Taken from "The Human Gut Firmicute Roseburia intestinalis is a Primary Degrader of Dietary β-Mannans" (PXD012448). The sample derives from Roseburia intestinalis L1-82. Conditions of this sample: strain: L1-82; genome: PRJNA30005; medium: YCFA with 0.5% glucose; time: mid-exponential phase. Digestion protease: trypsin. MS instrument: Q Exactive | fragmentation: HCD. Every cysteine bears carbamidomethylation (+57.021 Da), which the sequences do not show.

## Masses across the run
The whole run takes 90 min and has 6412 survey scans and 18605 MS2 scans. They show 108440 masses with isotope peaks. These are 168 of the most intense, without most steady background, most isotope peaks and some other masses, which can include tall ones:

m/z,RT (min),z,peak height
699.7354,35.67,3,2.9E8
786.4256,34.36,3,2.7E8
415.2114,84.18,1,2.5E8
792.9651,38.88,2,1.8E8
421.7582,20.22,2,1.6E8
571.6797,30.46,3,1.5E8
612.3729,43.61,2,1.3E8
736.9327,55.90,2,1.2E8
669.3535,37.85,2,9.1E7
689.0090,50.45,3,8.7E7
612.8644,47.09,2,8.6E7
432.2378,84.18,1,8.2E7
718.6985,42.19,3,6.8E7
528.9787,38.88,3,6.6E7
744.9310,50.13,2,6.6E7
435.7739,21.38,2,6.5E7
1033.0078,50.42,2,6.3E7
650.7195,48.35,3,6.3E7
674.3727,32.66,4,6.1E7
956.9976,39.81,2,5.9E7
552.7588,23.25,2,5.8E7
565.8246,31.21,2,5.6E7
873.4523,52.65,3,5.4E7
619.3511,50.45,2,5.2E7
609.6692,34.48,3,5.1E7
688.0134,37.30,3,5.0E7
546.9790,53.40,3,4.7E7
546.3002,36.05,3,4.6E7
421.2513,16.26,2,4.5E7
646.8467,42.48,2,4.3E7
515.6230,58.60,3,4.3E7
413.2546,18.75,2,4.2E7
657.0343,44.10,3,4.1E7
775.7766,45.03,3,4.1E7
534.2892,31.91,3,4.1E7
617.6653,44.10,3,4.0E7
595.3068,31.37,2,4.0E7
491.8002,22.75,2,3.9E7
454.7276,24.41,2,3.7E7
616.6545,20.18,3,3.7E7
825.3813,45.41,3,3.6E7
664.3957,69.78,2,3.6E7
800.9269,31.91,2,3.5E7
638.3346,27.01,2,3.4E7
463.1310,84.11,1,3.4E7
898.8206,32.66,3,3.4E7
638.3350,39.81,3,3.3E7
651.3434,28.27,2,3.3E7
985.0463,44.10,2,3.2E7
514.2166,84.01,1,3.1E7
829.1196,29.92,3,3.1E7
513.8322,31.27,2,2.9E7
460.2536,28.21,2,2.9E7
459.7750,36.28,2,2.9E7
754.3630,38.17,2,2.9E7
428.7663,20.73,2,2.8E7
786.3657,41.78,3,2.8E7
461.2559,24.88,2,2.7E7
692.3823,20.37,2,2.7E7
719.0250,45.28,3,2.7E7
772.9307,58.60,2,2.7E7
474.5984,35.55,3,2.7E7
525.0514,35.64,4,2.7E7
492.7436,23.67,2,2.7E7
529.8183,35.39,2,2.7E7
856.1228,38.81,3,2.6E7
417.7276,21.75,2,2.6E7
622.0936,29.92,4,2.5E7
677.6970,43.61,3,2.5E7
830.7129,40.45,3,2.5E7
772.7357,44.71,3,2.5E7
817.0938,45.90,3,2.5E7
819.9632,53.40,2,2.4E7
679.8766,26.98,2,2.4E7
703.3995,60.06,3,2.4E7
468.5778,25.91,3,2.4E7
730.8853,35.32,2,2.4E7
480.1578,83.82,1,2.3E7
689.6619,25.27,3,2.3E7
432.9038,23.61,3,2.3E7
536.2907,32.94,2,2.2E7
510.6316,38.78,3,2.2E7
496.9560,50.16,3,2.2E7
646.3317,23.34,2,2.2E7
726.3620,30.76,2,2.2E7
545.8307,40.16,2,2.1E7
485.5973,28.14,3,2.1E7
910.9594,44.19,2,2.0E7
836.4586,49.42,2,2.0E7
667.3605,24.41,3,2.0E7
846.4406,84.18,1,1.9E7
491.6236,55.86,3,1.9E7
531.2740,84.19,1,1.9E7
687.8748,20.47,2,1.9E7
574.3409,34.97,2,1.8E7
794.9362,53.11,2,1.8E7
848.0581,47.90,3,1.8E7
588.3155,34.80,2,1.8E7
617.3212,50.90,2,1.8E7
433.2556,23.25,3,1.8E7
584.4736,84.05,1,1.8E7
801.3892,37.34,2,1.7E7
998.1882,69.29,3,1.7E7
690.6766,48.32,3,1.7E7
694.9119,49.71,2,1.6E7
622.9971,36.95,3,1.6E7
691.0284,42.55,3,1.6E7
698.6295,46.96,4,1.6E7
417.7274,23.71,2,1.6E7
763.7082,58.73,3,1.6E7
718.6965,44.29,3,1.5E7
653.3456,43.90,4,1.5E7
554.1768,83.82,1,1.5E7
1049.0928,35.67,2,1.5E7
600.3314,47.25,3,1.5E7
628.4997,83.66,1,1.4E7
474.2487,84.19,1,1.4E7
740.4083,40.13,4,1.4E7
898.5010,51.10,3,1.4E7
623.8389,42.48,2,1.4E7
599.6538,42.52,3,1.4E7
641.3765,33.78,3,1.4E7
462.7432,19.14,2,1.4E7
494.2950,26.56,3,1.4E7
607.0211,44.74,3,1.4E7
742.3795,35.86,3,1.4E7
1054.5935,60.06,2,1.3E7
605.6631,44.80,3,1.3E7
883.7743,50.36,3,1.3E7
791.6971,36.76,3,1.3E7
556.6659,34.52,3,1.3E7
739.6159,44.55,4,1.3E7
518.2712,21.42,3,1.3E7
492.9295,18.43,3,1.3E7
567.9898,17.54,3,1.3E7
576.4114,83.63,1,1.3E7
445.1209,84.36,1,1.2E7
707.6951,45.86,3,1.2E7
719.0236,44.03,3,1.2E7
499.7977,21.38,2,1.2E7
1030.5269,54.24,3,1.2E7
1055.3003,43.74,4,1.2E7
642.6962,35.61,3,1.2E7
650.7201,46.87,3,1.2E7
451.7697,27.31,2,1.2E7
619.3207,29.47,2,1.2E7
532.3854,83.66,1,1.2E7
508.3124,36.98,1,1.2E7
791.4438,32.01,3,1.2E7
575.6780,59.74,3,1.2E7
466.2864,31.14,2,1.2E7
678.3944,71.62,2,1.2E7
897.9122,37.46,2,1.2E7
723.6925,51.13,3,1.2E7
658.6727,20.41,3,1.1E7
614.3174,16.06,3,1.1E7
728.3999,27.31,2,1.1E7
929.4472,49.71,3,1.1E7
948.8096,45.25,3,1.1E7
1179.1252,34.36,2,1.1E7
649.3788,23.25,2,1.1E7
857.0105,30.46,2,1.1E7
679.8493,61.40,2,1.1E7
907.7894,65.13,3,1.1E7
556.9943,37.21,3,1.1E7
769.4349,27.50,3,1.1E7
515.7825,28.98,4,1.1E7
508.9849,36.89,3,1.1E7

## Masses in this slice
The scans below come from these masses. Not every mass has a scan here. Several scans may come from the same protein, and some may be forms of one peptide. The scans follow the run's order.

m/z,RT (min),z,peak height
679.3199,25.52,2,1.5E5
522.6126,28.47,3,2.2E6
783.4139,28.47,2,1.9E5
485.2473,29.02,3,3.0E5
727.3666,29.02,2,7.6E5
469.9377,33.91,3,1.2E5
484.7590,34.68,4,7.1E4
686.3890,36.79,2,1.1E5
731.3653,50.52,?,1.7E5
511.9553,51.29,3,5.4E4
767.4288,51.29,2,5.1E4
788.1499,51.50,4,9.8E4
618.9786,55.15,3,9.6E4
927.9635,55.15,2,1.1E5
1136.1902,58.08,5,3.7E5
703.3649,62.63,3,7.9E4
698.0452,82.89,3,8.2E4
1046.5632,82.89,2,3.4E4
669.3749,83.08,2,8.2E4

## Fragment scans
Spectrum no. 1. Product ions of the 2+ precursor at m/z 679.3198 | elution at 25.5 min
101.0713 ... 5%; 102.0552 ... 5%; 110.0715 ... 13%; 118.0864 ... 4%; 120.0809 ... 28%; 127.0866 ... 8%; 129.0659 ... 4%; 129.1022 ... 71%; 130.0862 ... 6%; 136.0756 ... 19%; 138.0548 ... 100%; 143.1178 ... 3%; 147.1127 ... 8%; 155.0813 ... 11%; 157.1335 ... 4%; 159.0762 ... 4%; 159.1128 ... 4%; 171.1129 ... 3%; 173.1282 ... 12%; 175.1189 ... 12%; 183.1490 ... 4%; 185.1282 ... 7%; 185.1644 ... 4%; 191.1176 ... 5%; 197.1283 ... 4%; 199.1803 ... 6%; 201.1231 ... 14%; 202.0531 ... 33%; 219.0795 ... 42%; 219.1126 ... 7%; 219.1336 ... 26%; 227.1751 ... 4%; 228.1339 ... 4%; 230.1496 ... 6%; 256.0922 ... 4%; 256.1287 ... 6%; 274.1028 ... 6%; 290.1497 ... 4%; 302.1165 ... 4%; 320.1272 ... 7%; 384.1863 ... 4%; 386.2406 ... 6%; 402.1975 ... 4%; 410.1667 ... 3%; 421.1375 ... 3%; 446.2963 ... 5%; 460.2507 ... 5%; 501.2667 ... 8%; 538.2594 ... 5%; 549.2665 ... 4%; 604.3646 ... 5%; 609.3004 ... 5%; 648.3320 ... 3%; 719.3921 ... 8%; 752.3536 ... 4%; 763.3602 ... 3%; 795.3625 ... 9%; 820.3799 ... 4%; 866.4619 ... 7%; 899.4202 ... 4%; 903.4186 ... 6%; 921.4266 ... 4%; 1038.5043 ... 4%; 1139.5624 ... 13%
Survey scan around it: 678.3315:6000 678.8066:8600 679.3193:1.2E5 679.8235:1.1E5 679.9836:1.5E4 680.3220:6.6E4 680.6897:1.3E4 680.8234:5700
Shortlist:
* AM(+15.99)TGDFN(+0.98)GTKVTV (prob. 99%)
From: Uridylate kinase (pyrH, C7GFX5)
Identified fragments:
- 118.0864: y1
- 120.0809: imm F
- 155.0813: b2-CH4SO
- 201.1231: y2-H2O
- 219.0795: b2
- 219.1336: y2
- 256.0922: int. TGD-H2O
- 256.1287: b3-CH4SO
- 274.1028: int. TGD
- 302.1165: b3-H2O
- 320.1272: b3
- 386.2406: int. GTKV
- 402.1975: int. N(+0.98)GTK
- 421.1375: int. M(+15.99)TGD
- 446.2963: y4
- 604.3646: y6
- 719.3921: y7
- 866.4619: y8
- 1038.5043: y10
- 1139.5624: y11

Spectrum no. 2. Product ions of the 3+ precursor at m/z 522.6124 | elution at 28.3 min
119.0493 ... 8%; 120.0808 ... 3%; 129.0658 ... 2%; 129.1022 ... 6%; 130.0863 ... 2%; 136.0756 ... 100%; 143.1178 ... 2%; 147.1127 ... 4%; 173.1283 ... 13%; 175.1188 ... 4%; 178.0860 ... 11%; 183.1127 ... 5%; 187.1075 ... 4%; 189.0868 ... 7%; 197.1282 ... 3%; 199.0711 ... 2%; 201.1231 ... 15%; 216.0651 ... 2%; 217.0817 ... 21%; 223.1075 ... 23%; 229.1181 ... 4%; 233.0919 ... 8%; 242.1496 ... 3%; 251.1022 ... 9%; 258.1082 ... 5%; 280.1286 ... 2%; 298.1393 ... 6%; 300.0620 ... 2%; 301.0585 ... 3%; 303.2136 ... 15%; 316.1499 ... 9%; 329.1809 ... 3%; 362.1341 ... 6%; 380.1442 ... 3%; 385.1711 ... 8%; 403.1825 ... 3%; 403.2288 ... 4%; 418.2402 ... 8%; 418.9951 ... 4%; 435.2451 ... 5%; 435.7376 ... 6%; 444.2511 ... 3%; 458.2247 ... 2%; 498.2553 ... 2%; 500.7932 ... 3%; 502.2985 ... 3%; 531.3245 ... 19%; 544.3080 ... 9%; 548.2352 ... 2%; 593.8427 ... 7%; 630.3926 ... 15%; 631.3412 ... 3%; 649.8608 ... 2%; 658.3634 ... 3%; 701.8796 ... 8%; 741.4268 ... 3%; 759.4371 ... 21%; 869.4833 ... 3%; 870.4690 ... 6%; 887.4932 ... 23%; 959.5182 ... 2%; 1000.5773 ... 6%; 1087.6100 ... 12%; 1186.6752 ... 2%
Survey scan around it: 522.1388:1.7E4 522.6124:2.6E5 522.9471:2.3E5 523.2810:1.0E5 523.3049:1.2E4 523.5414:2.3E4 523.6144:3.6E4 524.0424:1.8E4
Shortlist:
* YSEVSIQEVIDRK (prob. 99%)
From: Uridylate kinase (pyrH, C7GFX5)
Identified fragments:
- 129.1022: y1-H2O
- 130.0863: y1-NH3
- 136.0756: imm Y
- 147.1127: y1
- 173.1283: int. SI-CO
- 183.1127: int. SI-H2O
- 187.1075: int. VS
- 189.0868: int. SE-CO
- 199.0711: int. SE-H2O
- 201.1231: int. SI
- 217.0817: int. SE
- 223.1075: a2
- 229.1181: int. EV
- 233.0919: b2-H2O
- 242.1496: int. IQ
- 251.1022: b2
- 258.1082: int. QE
- 298.1393: int. SEV-H2O
- 303.2136: y2
- 316.1499: int. SEV
- 329.1809: int. SIQ
- 362.1341: b3-H2O
- 380.1442: b3
- 403.1825: int. SEVS
- 418.2402: y3
- 435.2451: y7-H2O^2+
- 435.7376: y7-NH3^2+
- 444.2511: y7^2+
- 458.2247: int. SIQE
- 500.7932: y8^2+
- 531.3245: y4
- 544.3080: y9^2+
- 548.2352: b5-H2O
- 593.8427: y10^2+
- 630.3926: y5
- 658.3634: y11^2+
- 701.8796: y12^2+
- 741.4268: y6-H2O
- 759.4371: y6
- 869.4833: y7-H2O
- 870.4690: y7-NH3
- 887.4932: y7
- 1000.5773: y8
- 1087.6100: y9
- 1186.6752: y10

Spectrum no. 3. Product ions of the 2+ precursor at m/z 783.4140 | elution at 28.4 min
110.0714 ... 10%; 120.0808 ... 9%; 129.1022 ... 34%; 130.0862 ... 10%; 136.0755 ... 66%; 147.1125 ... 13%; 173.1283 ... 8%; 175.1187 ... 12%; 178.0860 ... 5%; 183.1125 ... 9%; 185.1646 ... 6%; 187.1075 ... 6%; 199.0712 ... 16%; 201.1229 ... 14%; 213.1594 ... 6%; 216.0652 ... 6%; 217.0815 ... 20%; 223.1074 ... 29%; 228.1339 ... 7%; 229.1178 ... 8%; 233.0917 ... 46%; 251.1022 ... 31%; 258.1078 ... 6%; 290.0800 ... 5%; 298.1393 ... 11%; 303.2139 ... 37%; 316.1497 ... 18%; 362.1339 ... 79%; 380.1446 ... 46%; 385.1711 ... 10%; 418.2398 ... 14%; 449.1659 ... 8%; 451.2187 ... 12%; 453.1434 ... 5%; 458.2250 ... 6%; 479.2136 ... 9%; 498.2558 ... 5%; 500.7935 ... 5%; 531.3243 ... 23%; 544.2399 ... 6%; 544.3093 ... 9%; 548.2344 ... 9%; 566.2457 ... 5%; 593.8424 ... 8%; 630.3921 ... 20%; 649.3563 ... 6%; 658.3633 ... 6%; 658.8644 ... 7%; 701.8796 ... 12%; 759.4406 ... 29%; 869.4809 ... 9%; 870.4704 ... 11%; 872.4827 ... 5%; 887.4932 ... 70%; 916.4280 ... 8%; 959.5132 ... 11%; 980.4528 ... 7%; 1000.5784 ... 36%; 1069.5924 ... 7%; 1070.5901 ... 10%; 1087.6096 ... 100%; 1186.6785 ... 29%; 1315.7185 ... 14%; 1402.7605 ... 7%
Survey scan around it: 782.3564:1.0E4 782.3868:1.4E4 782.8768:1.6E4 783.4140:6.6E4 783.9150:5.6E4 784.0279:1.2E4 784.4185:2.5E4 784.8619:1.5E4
The same neutral mass as scan 2, in a different charge state and at about the same time. Recurring here: that scan's y8, y8^2+, y9, y9^2+, y10, y10^2+, y11^2+ and y12^2+.
Shortlist:
* YSEVSIQEVIDRK (prob. 99%)
From: Uridylate kinase (pyrH, C7GFX5)
Identified fragments:
- 129.1022: y1-H2O
- 130.0862: y1-NH3
- 136.0755: imm Y
- 147.1125: y1
- 173.1283: int. SI-CO
- 183.1125: int. SI-H2O
- 185.1646: int. VI-CO
- 187.1075: int. VS
- 199.0712: int. SE-H2O
- 201.1229: int. SI
- 213.1594: int. VI
- 217.0815: int. SE
- 223.1074: a2
- 229.1178: int. EV
- 233.0917: b2-H2O
- 251.1022: b2
- 258.1078: int. QE
- 298.1393: int. SEV-H2O
- 303.2139: y2
- 316.1497: int. SEV
- 362.1339: b3-H2O
- 380.1446: b3
- 418.2398: y3
- 451.2187: a4
- 458.2250: int. SIQE
- 479.2136: b4
- 500.7935: y8^2+
- 531.3243: y4
- 544.3093: y9^2+
- 548.2344: b5-H2O
- 566.2457: b5
- 593.8424: y10^2+
- 630.3921: y5
- 649.3563: y11-H2O^2+
- 658.3633: y11^2+
- 658.8644: y11^2+ 13C
- 701.8796: y12^2+
- 759.4406: y6
- 869.4809: y7-H2O
- 870.4704: y7-NH3
- 887.4932: y7
- 1000.5784: y8
- 1069.5924: y9-H2O
- 1070.5901: y9-NH3
- 1087.6096: y9
- 1186.6785: y10
- 1315.7185: y11
- 1402.7605: y12

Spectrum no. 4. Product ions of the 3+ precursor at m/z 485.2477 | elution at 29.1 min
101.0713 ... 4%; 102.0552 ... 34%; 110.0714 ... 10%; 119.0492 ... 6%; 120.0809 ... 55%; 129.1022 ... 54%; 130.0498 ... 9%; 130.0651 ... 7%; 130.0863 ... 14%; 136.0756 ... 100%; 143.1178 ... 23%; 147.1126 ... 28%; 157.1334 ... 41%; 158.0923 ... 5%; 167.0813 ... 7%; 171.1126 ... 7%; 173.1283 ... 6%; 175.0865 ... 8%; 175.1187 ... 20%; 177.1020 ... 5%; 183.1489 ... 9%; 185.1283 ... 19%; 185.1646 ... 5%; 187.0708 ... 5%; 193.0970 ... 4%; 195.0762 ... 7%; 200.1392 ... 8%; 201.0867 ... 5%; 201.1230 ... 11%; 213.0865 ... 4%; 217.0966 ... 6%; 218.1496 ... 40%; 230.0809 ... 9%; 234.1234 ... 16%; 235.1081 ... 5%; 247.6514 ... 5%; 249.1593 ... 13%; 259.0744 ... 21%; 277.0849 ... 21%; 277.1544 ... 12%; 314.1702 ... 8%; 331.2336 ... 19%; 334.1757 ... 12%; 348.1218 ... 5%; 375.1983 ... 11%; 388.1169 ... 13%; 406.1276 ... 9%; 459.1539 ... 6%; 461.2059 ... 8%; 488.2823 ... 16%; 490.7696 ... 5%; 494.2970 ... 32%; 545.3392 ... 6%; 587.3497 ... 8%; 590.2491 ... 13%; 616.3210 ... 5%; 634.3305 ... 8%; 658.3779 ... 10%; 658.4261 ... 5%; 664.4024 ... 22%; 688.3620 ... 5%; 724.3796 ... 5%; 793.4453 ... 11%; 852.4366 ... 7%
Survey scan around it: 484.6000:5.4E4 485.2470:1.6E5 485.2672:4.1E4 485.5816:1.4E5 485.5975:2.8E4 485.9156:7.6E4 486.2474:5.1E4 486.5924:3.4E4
Shortlist:
* AIEM(+15.99)EAEGIYLAK (prob. 99%)
From: Uridylate kinase (pyrH, C7GFX5)
Identified fragments:
- 102.0552: imm E
- 129.1022: y1-H2O
- 130.0863: y1-NH3
- 136.0756: imm Y
- 143.1178: int. GI-CO
- 147.1126: y1
- 157.1334: a2
- 171.1126: int. GI
- 185.1283: b2
- 187.0708: int. EG
- 200.1392: y2-H2O
- 201.0867: int. EA
- 201.1230: y2-NH3
- 218.1496: y2
- 247.6514: y4^2+
- 249.1593: int. IY-CO
- 259.0744: int. EM(+15.99)-H2O
- 277.0849: int. EM(+15.99)
- 277.1544: int. IY
- 314.1702: b3
- 331.2336: y3
- 334.1757: int. GIY
- 348.1218: int. M(+15.99)EA
- 388.1169: int. EM(+15.99)E-H2O
- 406.1276: int. EM(+15.99)E
- 461.2059: b4
- 494.2970: y4
- 590.2491: b5
- 664.4024: y6
- 793.4453: y7

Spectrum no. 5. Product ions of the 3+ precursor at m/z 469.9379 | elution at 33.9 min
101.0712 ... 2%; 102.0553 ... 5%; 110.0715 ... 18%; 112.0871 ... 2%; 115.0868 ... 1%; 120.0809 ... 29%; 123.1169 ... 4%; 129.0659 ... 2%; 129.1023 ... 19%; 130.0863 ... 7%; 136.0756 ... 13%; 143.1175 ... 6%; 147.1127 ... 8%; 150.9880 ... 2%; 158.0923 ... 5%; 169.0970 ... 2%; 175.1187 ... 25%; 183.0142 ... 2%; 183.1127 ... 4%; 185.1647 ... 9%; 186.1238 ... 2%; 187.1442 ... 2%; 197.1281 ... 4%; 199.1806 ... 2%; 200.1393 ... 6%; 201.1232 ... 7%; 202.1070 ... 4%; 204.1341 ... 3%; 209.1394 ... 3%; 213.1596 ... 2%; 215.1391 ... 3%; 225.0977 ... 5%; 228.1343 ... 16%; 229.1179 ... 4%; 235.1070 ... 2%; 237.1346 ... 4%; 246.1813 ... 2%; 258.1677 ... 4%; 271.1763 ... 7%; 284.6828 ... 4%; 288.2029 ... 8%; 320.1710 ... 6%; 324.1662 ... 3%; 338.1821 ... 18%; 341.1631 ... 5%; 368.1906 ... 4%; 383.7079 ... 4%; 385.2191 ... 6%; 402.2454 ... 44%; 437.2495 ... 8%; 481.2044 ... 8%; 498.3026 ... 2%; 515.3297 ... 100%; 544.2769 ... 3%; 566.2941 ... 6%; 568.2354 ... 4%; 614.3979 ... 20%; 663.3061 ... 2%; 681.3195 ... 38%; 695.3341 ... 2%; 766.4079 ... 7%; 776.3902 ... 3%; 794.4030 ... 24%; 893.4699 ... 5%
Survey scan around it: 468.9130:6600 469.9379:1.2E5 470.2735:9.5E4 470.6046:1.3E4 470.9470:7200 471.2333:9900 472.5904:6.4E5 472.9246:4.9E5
Shortlist:
* LSHVEDLVLNIR (prob. 99%)
From: ATP/GTP-binding protein (ROSINTL182_06112, C7G888)
Identified fragments:
- 102.0553: imm E
- 110.0715: imm H
- 112.0871: imm R-NH3
- 158.0923: y1-NH3
- 175.1187: y1
- 183.1127: b2-H2O
- 185.1647: int. LV-CO
- 200.1393: int. LN-CO
- 201.1232: b2
- 209.1394: int. HV-CO
- 213.1596: int. LV
- 225.0977: int. SH
- 228.1343: int. LN
- 229.1179: int. VE
- 237.1346: int. HV
- 258.1677: y4^2+
- 271.1763: y2-NH3
- 288.2029: y2
- 320.1710: b3-H2O
- 324.1662: int. SHV
- 338.1821: b3
- 341.1631: b6^2+
- 385.2191: y3-NH3
- 402.2454: y3
- 437.2495: b4
- 481.2044: int. HVED
- 498.3026: y4-NH3
- 515.3297: y4
- 566.2941: b5
- 614.3979: y5
- 663.3061: b6-H2O
- 681.3195: b6
- 766.4079: a7
- 776.3902: b7-H2O
- 794.4030: b7
- 893.4699: b8

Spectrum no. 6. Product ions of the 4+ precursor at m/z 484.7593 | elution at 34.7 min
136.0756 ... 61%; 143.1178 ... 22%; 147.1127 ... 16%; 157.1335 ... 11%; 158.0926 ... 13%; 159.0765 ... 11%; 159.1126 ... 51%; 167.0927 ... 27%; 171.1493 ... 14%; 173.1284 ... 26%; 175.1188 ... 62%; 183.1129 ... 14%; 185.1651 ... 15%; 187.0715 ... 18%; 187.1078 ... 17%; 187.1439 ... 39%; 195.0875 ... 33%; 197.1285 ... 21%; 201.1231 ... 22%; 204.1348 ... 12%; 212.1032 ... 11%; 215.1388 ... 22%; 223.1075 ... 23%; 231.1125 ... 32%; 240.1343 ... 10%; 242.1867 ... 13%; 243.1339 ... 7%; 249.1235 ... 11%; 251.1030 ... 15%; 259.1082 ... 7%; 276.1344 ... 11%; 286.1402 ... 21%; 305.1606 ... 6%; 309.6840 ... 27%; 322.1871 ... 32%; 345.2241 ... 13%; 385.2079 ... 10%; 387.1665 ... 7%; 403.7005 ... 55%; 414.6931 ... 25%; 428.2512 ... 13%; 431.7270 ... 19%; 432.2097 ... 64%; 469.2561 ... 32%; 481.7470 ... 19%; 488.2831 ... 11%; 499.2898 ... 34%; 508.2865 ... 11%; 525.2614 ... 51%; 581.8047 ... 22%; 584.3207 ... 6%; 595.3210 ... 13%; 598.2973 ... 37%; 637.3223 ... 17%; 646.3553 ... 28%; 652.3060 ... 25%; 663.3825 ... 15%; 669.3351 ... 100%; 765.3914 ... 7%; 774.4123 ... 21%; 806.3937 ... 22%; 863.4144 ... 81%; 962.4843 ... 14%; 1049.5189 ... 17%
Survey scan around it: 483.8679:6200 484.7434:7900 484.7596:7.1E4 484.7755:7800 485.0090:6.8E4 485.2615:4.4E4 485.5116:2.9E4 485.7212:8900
Shortlist:
* AGLKEFQLSVGHAEFFR (prob. 99%)
From: ATP phosphoribosyltransferase regulatory subunit (hisZ, C7G7R6)
Identified fragments:
- 158.0926: y1-NH3
- 159.1126: int. SV-CO
- 167.0927: int. GH-CO
- 173.1284: int. LS-CO
- 175.1188: y1
- 183.1129: int. LS-H2O
- 187.1078: int. SV
- 195.0875: int. GH
- 201.1231: int. LS
- 242.1867: int. LK
- 276.1344: int. FQ
- 305.1606: y2-NH3
- 322.1871: y2
- 403.7005: y6^2+
- 428.2512: int. GLKE
- 432.2097: y7^2+
- 469.2561: y3
- 481.7470: y8^2+
- 499.2898: b5
- 525.2614: y9^2+
- 581.8047: y10^2+
- 598.2973: y4
- 637.3223: y11-NH3^2+
- 646.3553: b6
- 652.3060: y5-NH3
- 669.3351: y5
- 774.4123: b7
- 806.3937: y6
- 863.4144: y7
- 962.4843: y8
- 1049.5189: y9
Likely interfering peptide: GEVVVIEESYGIR, charge 3, m/z 483.93; its peaks: b2 187.0715, b3 286.1402, y3 345.2241, b4 385.2079, y4 508.2865, y5 595.3210

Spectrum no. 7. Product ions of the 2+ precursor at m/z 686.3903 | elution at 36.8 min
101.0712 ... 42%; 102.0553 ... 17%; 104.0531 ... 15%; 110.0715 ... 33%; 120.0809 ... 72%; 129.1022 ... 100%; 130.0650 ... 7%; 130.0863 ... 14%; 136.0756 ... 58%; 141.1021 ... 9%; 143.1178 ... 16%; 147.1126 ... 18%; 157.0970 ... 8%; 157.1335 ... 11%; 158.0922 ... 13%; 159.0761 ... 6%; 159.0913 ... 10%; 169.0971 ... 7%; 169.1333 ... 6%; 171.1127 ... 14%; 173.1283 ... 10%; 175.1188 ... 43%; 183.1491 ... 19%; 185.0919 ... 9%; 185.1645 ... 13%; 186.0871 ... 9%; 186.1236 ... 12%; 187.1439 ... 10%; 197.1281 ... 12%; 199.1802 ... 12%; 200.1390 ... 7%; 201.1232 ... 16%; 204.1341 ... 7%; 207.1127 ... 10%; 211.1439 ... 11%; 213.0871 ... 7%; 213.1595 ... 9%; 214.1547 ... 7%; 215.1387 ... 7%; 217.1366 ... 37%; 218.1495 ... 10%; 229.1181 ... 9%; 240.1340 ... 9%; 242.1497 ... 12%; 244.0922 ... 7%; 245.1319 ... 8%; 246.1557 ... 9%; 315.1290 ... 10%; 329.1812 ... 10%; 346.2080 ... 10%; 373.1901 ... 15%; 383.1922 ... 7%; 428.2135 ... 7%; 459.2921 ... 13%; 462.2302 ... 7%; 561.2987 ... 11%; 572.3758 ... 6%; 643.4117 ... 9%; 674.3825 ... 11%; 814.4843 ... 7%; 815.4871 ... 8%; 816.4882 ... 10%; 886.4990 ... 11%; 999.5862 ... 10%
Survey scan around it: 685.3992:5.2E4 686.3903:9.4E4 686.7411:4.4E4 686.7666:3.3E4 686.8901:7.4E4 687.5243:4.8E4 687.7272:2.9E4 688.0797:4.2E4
Shortlist:
* MLQLNEAIIQAK (prob. 99%)
From: GTP pyrophosphokinase YwaC (ywaC_3, C7G6B3)
Identified fragments:
- 101.0712: imm Q
- 102.0553: imm E
- 104.0531: imm M
- 129.1022: y1-H2O
- 130.0863: y1-NH3
- 147.1126: y1
- 200.1390: y2-H2O
- 201.1232: y2-NH3
- 217.1366: a2
- 218.1495: y2
- 245.1319: b2
- 315.1290: int. NEA
- 329.1812: y3-NH3
- 346.2080: y3
- 373.1901: b3
- 428.2135: int. LNEA
- 459.2921: y4
- 572.3758: y5
- 643.4117: y6
- 886.4990: y8
- 999.5862: y9

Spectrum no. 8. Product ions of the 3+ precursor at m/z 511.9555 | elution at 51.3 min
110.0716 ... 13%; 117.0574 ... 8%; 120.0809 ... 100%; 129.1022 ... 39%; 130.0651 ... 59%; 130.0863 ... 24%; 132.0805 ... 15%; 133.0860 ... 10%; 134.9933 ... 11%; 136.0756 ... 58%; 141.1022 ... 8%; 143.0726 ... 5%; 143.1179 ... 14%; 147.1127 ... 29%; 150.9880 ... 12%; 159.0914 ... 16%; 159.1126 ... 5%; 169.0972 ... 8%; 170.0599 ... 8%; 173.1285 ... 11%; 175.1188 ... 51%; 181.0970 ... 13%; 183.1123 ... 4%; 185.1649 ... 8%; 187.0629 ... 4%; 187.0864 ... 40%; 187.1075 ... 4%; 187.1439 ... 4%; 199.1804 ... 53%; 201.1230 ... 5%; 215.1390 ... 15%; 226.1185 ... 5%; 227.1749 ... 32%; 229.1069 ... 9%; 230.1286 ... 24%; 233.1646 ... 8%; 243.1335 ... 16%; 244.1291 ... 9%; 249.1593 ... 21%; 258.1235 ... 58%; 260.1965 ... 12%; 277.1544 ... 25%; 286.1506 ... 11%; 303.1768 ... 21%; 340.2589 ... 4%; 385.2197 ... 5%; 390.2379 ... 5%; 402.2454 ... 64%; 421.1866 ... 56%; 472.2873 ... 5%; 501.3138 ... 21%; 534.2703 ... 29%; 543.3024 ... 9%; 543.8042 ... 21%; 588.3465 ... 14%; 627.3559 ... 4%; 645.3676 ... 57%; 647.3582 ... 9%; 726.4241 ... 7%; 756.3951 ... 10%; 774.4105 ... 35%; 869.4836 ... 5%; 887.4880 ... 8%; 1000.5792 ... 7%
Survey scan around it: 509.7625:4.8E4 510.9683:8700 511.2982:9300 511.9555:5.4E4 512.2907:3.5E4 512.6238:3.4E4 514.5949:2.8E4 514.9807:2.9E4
Shortlist:
* AWYLILEGSVVQR (prob. 99%)
From: Cyclic nucleotide-binding domain-containing protein (RIL182_03298, C7G6R8)
Identified fragments:
- 136.0756: imm Y
- 159.0914: imm W
- 159.1126: int. SV-CO
- 169.0972: int. SV-H2O
- 175.1188: y1
- 187.1075: int. SV
- 199.1804: int. LI-CO
- 215.1390: int. LE-CO
- 226.1185: int. GSV-H2O
- 227.1749: int. LI
- 230.1286: a2
- 243.1335: int. LE
- 244.1291: int. GSV
- 249.1593: int. YL-CO
- 258.1235: b2
- 277.1544: int. YL
- 286.1506: y2-NH3
- 303.1768: y2
- 340.2589: int. LIL
- 385.2197: y3-NH3
- 390.2379: int. YLI
- 402.2454: y3
- 421.1866: b3
- 501.3138: y4
- 534.2703: b4
- 588.3465: y5
- 627.3559: y6-H2O
- 645.3676: y6
- 647.3582: b5
- 756.3951: y7-H2O
- 774.4105: y7
- 869.4836: y8-H2O
- 887.4880: y8
- 1000.5792: y9

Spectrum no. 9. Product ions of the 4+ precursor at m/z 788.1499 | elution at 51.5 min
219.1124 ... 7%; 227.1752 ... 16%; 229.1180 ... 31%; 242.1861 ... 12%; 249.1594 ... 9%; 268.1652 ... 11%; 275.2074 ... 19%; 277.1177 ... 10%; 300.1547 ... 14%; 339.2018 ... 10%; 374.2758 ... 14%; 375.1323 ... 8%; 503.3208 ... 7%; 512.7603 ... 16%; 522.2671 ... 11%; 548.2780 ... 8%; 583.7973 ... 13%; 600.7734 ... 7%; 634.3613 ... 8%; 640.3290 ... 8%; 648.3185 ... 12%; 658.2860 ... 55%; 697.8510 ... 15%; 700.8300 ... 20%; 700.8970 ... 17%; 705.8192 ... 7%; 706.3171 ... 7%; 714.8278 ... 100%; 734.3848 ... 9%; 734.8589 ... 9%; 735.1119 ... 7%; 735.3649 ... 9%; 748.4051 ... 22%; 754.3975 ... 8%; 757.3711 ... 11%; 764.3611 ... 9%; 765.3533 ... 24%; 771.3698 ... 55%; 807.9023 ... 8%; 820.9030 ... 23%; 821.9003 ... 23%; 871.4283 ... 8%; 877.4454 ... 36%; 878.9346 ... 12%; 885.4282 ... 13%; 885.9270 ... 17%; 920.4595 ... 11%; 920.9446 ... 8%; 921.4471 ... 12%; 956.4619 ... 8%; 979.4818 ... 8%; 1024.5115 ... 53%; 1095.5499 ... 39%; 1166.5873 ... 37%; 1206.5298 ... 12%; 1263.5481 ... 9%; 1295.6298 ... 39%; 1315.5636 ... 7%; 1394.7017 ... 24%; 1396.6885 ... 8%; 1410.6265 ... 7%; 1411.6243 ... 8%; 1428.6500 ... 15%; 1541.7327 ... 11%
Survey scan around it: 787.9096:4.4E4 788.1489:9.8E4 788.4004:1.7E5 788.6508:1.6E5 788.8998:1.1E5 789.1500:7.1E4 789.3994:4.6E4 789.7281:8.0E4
Shortlist: no peptide assigned

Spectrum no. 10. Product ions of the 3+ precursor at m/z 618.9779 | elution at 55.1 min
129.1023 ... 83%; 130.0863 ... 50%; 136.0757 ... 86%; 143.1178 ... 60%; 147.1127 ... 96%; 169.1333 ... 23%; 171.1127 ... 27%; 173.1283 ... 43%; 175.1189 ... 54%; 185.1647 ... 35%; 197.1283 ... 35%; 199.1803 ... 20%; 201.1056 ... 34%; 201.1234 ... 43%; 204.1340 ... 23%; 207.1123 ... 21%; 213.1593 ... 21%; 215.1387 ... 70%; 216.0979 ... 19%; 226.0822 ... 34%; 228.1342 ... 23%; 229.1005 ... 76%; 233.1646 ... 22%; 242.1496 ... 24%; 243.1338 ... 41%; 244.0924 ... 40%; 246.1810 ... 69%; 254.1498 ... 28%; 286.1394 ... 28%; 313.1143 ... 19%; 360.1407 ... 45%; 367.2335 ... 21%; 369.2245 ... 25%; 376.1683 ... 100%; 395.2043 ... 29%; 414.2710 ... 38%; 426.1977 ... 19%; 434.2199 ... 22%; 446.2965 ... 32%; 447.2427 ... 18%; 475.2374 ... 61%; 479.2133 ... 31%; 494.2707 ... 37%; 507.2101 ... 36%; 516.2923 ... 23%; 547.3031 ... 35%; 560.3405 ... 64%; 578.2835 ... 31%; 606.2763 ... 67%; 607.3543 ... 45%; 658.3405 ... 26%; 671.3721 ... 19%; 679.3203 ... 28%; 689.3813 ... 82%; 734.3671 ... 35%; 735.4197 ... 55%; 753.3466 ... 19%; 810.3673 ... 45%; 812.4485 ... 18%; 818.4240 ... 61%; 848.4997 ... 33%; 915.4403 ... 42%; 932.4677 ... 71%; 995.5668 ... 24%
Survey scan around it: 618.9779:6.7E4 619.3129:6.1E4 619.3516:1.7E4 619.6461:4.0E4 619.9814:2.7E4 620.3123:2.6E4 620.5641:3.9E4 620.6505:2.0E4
Shortlist:
* MPMFVFGLNEENSIVK (prob. 98%)
From: Uridylate kinase (pyrH, C7GFX5)
Identified fragments:
- 129.1023: y1-H2O
- 130.0863: y1-NH3
- 147.1127: y1
- 201.1056: a2
- 215.1387: y4-NH3^2+
- 229.1005: b2
- 246.1810: y2
- 360.1407: b3
- 376.1683: int. PMF
- 446.2965: y4
- 475.2374: int. PMFV
- 479.2133: a4
- 507.2101: b4
- 560.3405: y5
- 578.2835: a5
- 606.2763: b5
- 671.3721: y6-H2O
- 689.3813: y6
- 753.3466: b6
- 810.3673: b7
- 818.4240: y7
- 915.4403: y8-NH3
- 932.4677: y8

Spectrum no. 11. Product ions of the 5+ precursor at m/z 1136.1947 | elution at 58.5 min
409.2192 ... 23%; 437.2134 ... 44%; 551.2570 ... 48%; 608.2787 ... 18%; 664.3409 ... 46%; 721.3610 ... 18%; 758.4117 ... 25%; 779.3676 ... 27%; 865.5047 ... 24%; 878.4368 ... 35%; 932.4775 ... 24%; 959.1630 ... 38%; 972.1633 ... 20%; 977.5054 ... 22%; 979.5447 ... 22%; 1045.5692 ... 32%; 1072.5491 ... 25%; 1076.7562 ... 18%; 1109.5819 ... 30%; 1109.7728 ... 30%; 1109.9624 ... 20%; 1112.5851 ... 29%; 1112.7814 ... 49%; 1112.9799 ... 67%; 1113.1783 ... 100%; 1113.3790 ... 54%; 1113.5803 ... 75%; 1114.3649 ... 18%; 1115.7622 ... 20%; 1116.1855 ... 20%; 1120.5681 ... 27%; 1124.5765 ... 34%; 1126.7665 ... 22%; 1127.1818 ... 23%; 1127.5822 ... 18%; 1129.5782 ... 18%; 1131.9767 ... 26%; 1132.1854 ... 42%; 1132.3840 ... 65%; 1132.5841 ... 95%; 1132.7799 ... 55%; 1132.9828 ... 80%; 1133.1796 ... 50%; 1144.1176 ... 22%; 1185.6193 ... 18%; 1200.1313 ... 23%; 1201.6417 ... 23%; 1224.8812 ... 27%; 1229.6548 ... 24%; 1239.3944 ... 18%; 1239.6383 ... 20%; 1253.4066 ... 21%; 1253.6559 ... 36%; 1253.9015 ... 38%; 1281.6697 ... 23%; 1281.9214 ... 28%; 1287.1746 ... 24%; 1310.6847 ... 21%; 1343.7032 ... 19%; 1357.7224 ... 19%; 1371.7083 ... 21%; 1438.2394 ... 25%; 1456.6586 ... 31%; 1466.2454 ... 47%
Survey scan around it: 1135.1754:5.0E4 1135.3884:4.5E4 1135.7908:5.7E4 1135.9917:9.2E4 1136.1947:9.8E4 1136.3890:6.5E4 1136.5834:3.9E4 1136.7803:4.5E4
Shortlist: no peptide assigned

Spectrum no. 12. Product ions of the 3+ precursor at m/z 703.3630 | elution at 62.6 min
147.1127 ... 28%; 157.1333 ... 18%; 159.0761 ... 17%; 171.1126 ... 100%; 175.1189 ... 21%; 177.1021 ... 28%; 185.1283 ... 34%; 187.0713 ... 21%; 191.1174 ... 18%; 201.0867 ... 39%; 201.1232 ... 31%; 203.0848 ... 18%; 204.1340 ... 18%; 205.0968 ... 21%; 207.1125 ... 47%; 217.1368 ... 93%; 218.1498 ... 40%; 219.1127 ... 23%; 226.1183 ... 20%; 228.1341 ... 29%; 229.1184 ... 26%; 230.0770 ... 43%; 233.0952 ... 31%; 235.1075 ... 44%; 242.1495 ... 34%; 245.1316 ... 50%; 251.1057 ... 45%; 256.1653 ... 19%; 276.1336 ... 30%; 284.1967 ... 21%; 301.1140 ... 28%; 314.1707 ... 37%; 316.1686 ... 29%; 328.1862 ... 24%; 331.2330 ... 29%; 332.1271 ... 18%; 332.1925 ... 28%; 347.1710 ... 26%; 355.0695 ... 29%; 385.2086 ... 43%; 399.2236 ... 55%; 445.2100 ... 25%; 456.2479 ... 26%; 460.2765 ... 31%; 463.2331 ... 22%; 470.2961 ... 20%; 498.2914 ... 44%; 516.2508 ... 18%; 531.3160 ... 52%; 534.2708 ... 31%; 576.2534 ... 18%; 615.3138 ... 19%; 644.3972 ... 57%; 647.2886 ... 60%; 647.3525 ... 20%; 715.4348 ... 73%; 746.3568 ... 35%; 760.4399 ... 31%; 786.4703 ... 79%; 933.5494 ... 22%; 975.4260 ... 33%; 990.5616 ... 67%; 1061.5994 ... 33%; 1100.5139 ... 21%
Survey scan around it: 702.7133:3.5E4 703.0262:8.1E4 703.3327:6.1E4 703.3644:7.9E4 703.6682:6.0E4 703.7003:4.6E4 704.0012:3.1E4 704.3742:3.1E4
Shortlist: none found
Some peaks fit a peptide that may have been co-isolated: MLAEMAVNDAAGFAALAEIAK, charge 3, m/z 703.03; its peaks: y1 147.1127, y2 218.1498, b2 245.1316, b3 316.1686, y3 331.2330, b4 445.2100, y4 460.2765, y5 531.3160, b5 576.2534, y6 644.3972, b6 647.2886, y7 715.4348, b7 746.3568, y8 786.4703, b9 975.4260, y10 990.5616, y11 1061.5994

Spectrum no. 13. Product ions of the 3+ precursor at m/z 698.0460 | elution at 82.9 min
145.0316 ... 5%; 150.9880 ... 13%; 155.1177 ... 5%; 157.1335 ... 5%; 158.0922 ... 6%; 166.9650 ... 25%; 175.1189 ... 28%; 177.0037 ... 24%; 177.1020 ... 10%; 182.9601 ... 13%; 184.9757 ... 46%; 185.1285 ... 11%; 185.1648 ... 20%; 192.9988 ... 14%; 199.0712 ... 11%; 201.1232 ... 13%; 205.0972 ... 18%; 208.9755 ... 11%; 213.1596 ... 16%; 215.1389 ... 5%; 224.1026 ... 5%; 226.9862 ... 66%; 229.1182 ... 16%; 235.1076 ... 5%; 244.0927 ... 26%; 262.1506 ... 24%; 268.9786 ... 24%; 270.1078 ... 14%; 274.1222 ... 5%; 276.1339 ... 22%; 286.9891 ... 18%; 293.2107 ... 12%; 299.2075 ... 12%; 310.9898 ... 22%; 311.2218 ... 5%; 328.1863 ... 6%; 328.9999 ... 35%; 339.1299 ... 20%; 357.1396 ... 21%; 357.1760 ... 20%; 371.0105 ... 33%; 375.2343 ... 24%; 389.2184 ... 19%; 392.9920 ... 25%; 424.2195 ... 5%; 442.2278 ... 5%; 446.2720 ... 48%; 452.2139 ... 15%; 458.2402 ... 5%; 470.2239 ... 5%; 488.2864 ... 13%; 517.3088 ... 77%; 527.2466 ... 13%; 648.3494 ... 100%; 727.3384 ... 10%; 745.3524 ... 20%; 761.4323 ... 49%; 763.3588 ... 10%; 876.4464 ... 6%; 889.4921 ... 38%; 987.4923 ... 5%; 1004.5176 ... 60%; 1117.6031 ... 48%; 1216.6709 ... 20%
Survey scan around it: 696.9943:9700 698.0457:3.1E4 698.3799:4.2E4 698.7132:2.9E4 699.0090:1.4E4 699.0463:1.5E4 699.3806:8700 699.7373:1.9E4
Shortlist:
* ESASIGFAIVIDQLMAALSR (prob. 99%)
From: ATP phosphoribosyltransferase regulatory subunit (hisZ, C7G7R6)
Identified fragments:
- 157.1335: int. AI-CO
- 158.0922: y1-NH3
- 175.1189: y1
- 177.1020: int. GF-CO
- 185.1285: int. AI
- 185.1648: int. IV-CO
- 199.0712: b2-H2O
- 201.1232: int. SI
- 205.0972: int. GF
- 213.1596: int. IV
- 229.1182: int. ID
- 244.0927: int. DQ
- 262.1506: y2
- 270.1078: b3-H2O
- 274.1222: int. MAA
- 276.1339: int. GFA
- 328.1863: int. VID
- 357.1396: b4-H2O
- 357.1760: int. IDQ
- 375.2343: y3
- 389.2184: int. IGFA
- 446.2720: y4
- 470.2239: b5-H2O
- 517.3088: y5
- 527.2466: b6-H2O
- 648.3494: y6
- 745.3524: b8-H2O
- 761.4323: y7
- 763.3588: b8
- 876.4464: b9
- 889.4921: y8
- 987.4923: y9-NH3
- 1004.5176: y9
- 1117.6031: y10
- 1216.6709: y11

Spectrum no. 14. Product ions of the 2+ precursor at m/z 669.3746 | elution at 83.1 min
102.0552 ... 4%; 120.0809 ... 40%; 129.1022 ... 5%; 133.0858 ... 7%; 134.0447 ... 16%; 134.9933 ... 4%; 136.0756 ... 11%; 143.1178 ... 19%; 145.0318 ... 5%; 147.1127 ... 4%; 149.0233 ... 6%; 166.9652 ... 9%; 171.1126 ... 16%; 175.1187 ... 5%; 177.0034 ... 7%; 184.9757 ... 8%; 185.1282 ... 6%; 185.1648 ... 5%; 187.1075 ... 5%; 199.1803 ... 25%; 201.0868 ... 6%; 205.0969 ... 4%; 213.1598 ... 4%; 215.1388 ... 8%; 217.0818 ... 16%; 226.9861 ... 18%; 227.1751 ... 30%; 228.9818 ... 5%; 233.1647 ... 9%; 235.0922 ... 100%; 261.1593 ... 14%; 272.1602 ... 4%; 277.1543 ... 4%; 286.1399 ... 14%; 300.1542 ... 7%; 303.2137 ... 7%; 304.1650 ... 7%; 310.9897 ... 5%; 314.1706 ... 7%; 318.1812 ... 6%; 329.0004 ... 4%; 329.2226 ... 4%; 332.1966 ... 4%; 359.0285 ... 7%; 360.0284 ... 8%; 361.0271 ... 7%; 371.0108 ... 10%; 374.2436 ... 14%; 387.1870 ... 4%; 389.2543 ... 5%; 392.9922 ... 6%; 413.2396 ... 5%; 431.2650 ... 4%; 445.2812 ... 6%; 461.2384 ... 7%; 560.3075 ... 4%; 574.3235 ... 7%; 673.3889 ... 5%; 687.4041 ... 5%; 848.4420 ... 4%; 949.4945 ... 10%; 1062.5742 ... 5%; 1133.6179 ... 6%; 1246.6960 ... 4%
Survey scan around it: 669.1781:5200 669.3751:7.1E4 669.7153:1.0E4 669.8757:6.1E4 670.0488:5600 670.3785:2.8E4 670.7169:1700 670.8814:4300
Shortlist:
* ILFLAEVFGITD (prob. 90%)
From: ATP/GTP-binding protein (ROSINTL182_06112, C7G888)
Identified fragments:
- 102.0552: imm E
- 120.0809: imm F
- 134.0447: y1
- 199.1803: a2
- 217.0818: y2-H2O
- 227.1751: b2
- 235.0922: y2
- 272.1602: int. GIT
- 300.1542: int. AEV
- 304.1650: int. VFG
- 314.1706: int. LAE
- 318.1812: int. FGI
- 332.1966: int. FLA
- 374.2436: b3
- 387.1870: y4-H2O
- 413.2396: int. LAEV
- 445.2812: int. LFLA
- 461.2384: int. FLAE
- 687.4041: b6

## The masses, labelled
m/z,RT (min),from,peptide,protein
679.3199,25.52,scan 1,AM(+15.99)TGDFN(+0.98)GTKVTV,pyrH
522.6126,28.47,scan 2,YSEVSIQEVIDRK,pyrH
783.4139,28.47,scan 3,YSEVSIQEVIDRK,pyrH
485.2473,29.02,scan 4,AIEM(+15.99)EAEGIYLAK,pyrH
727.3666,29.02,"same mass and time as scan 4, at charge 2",AIEM(+15.99)EAEGIYLAK,pyrH
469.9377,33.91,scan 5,LSHVEDLVLNIR,ATP/GTP-binding protein (C7G888)
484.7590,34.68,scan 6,AGLKEFQLSVGHAEFFR,hisZ
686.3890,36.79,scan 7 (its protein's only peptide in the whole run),MLQLNEAIIQAK,GTP pyrophosphokinase YwaC (C7G6B3) (rests on one peptide)
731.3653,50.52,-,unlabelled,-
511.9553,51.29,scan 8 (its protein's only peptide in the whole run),AWYLILEGSVVQR,Cyclic nucleotide-binding domain-containing protein (C7G6R8) (rests on one peptide)
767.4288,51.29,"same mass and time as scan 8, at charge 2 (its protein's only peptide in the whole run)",AWYLILEGSVVQR,Cyclic nucleotide-binding domain-containing protein (C7G6R8) (rests on one peptide)
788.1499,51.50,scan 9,unlabelled,-
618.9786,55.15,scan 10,MPMFVFGLNEENSIVK,pyrH
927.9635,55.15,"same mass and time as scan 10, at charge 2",MPMFVFGLNEENSIVK,pyrH
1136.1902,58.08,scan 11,unlabelled,-
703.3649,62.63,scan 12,unlabelled,-
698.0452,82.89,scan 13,ESASIGFAIVIDQLMAALSR,hisZ
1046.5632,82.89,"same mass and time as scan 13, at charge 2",ESASIGFAIVIDQLMAALSR,hisZ
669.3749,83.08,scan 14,ILFLAEVFGITD,ATP/GTP-binding protein (C7G888)

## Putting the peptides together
- Scans 1, 2, 3, 4 and 10: 4 peptides of Uridylate kinase (pyrH, C7GFX5). These scans cover residues 143-155, 174-186 and 203-231 of its 231 residues.
- Scans 5 and 14: 2 peptides of ATP/GTP-binding protein (ROSINTL182_06112, C7G888). These scans cover residues 178-189 and 325-336 of its 336 residues.
- Scans 6 and 13: 2 peptides of ATP phosphoribosyltransferase regulatory subunit (hisZ, C7G7R6). These scans cover residues 153-169 and 308-327 of its 394 residues.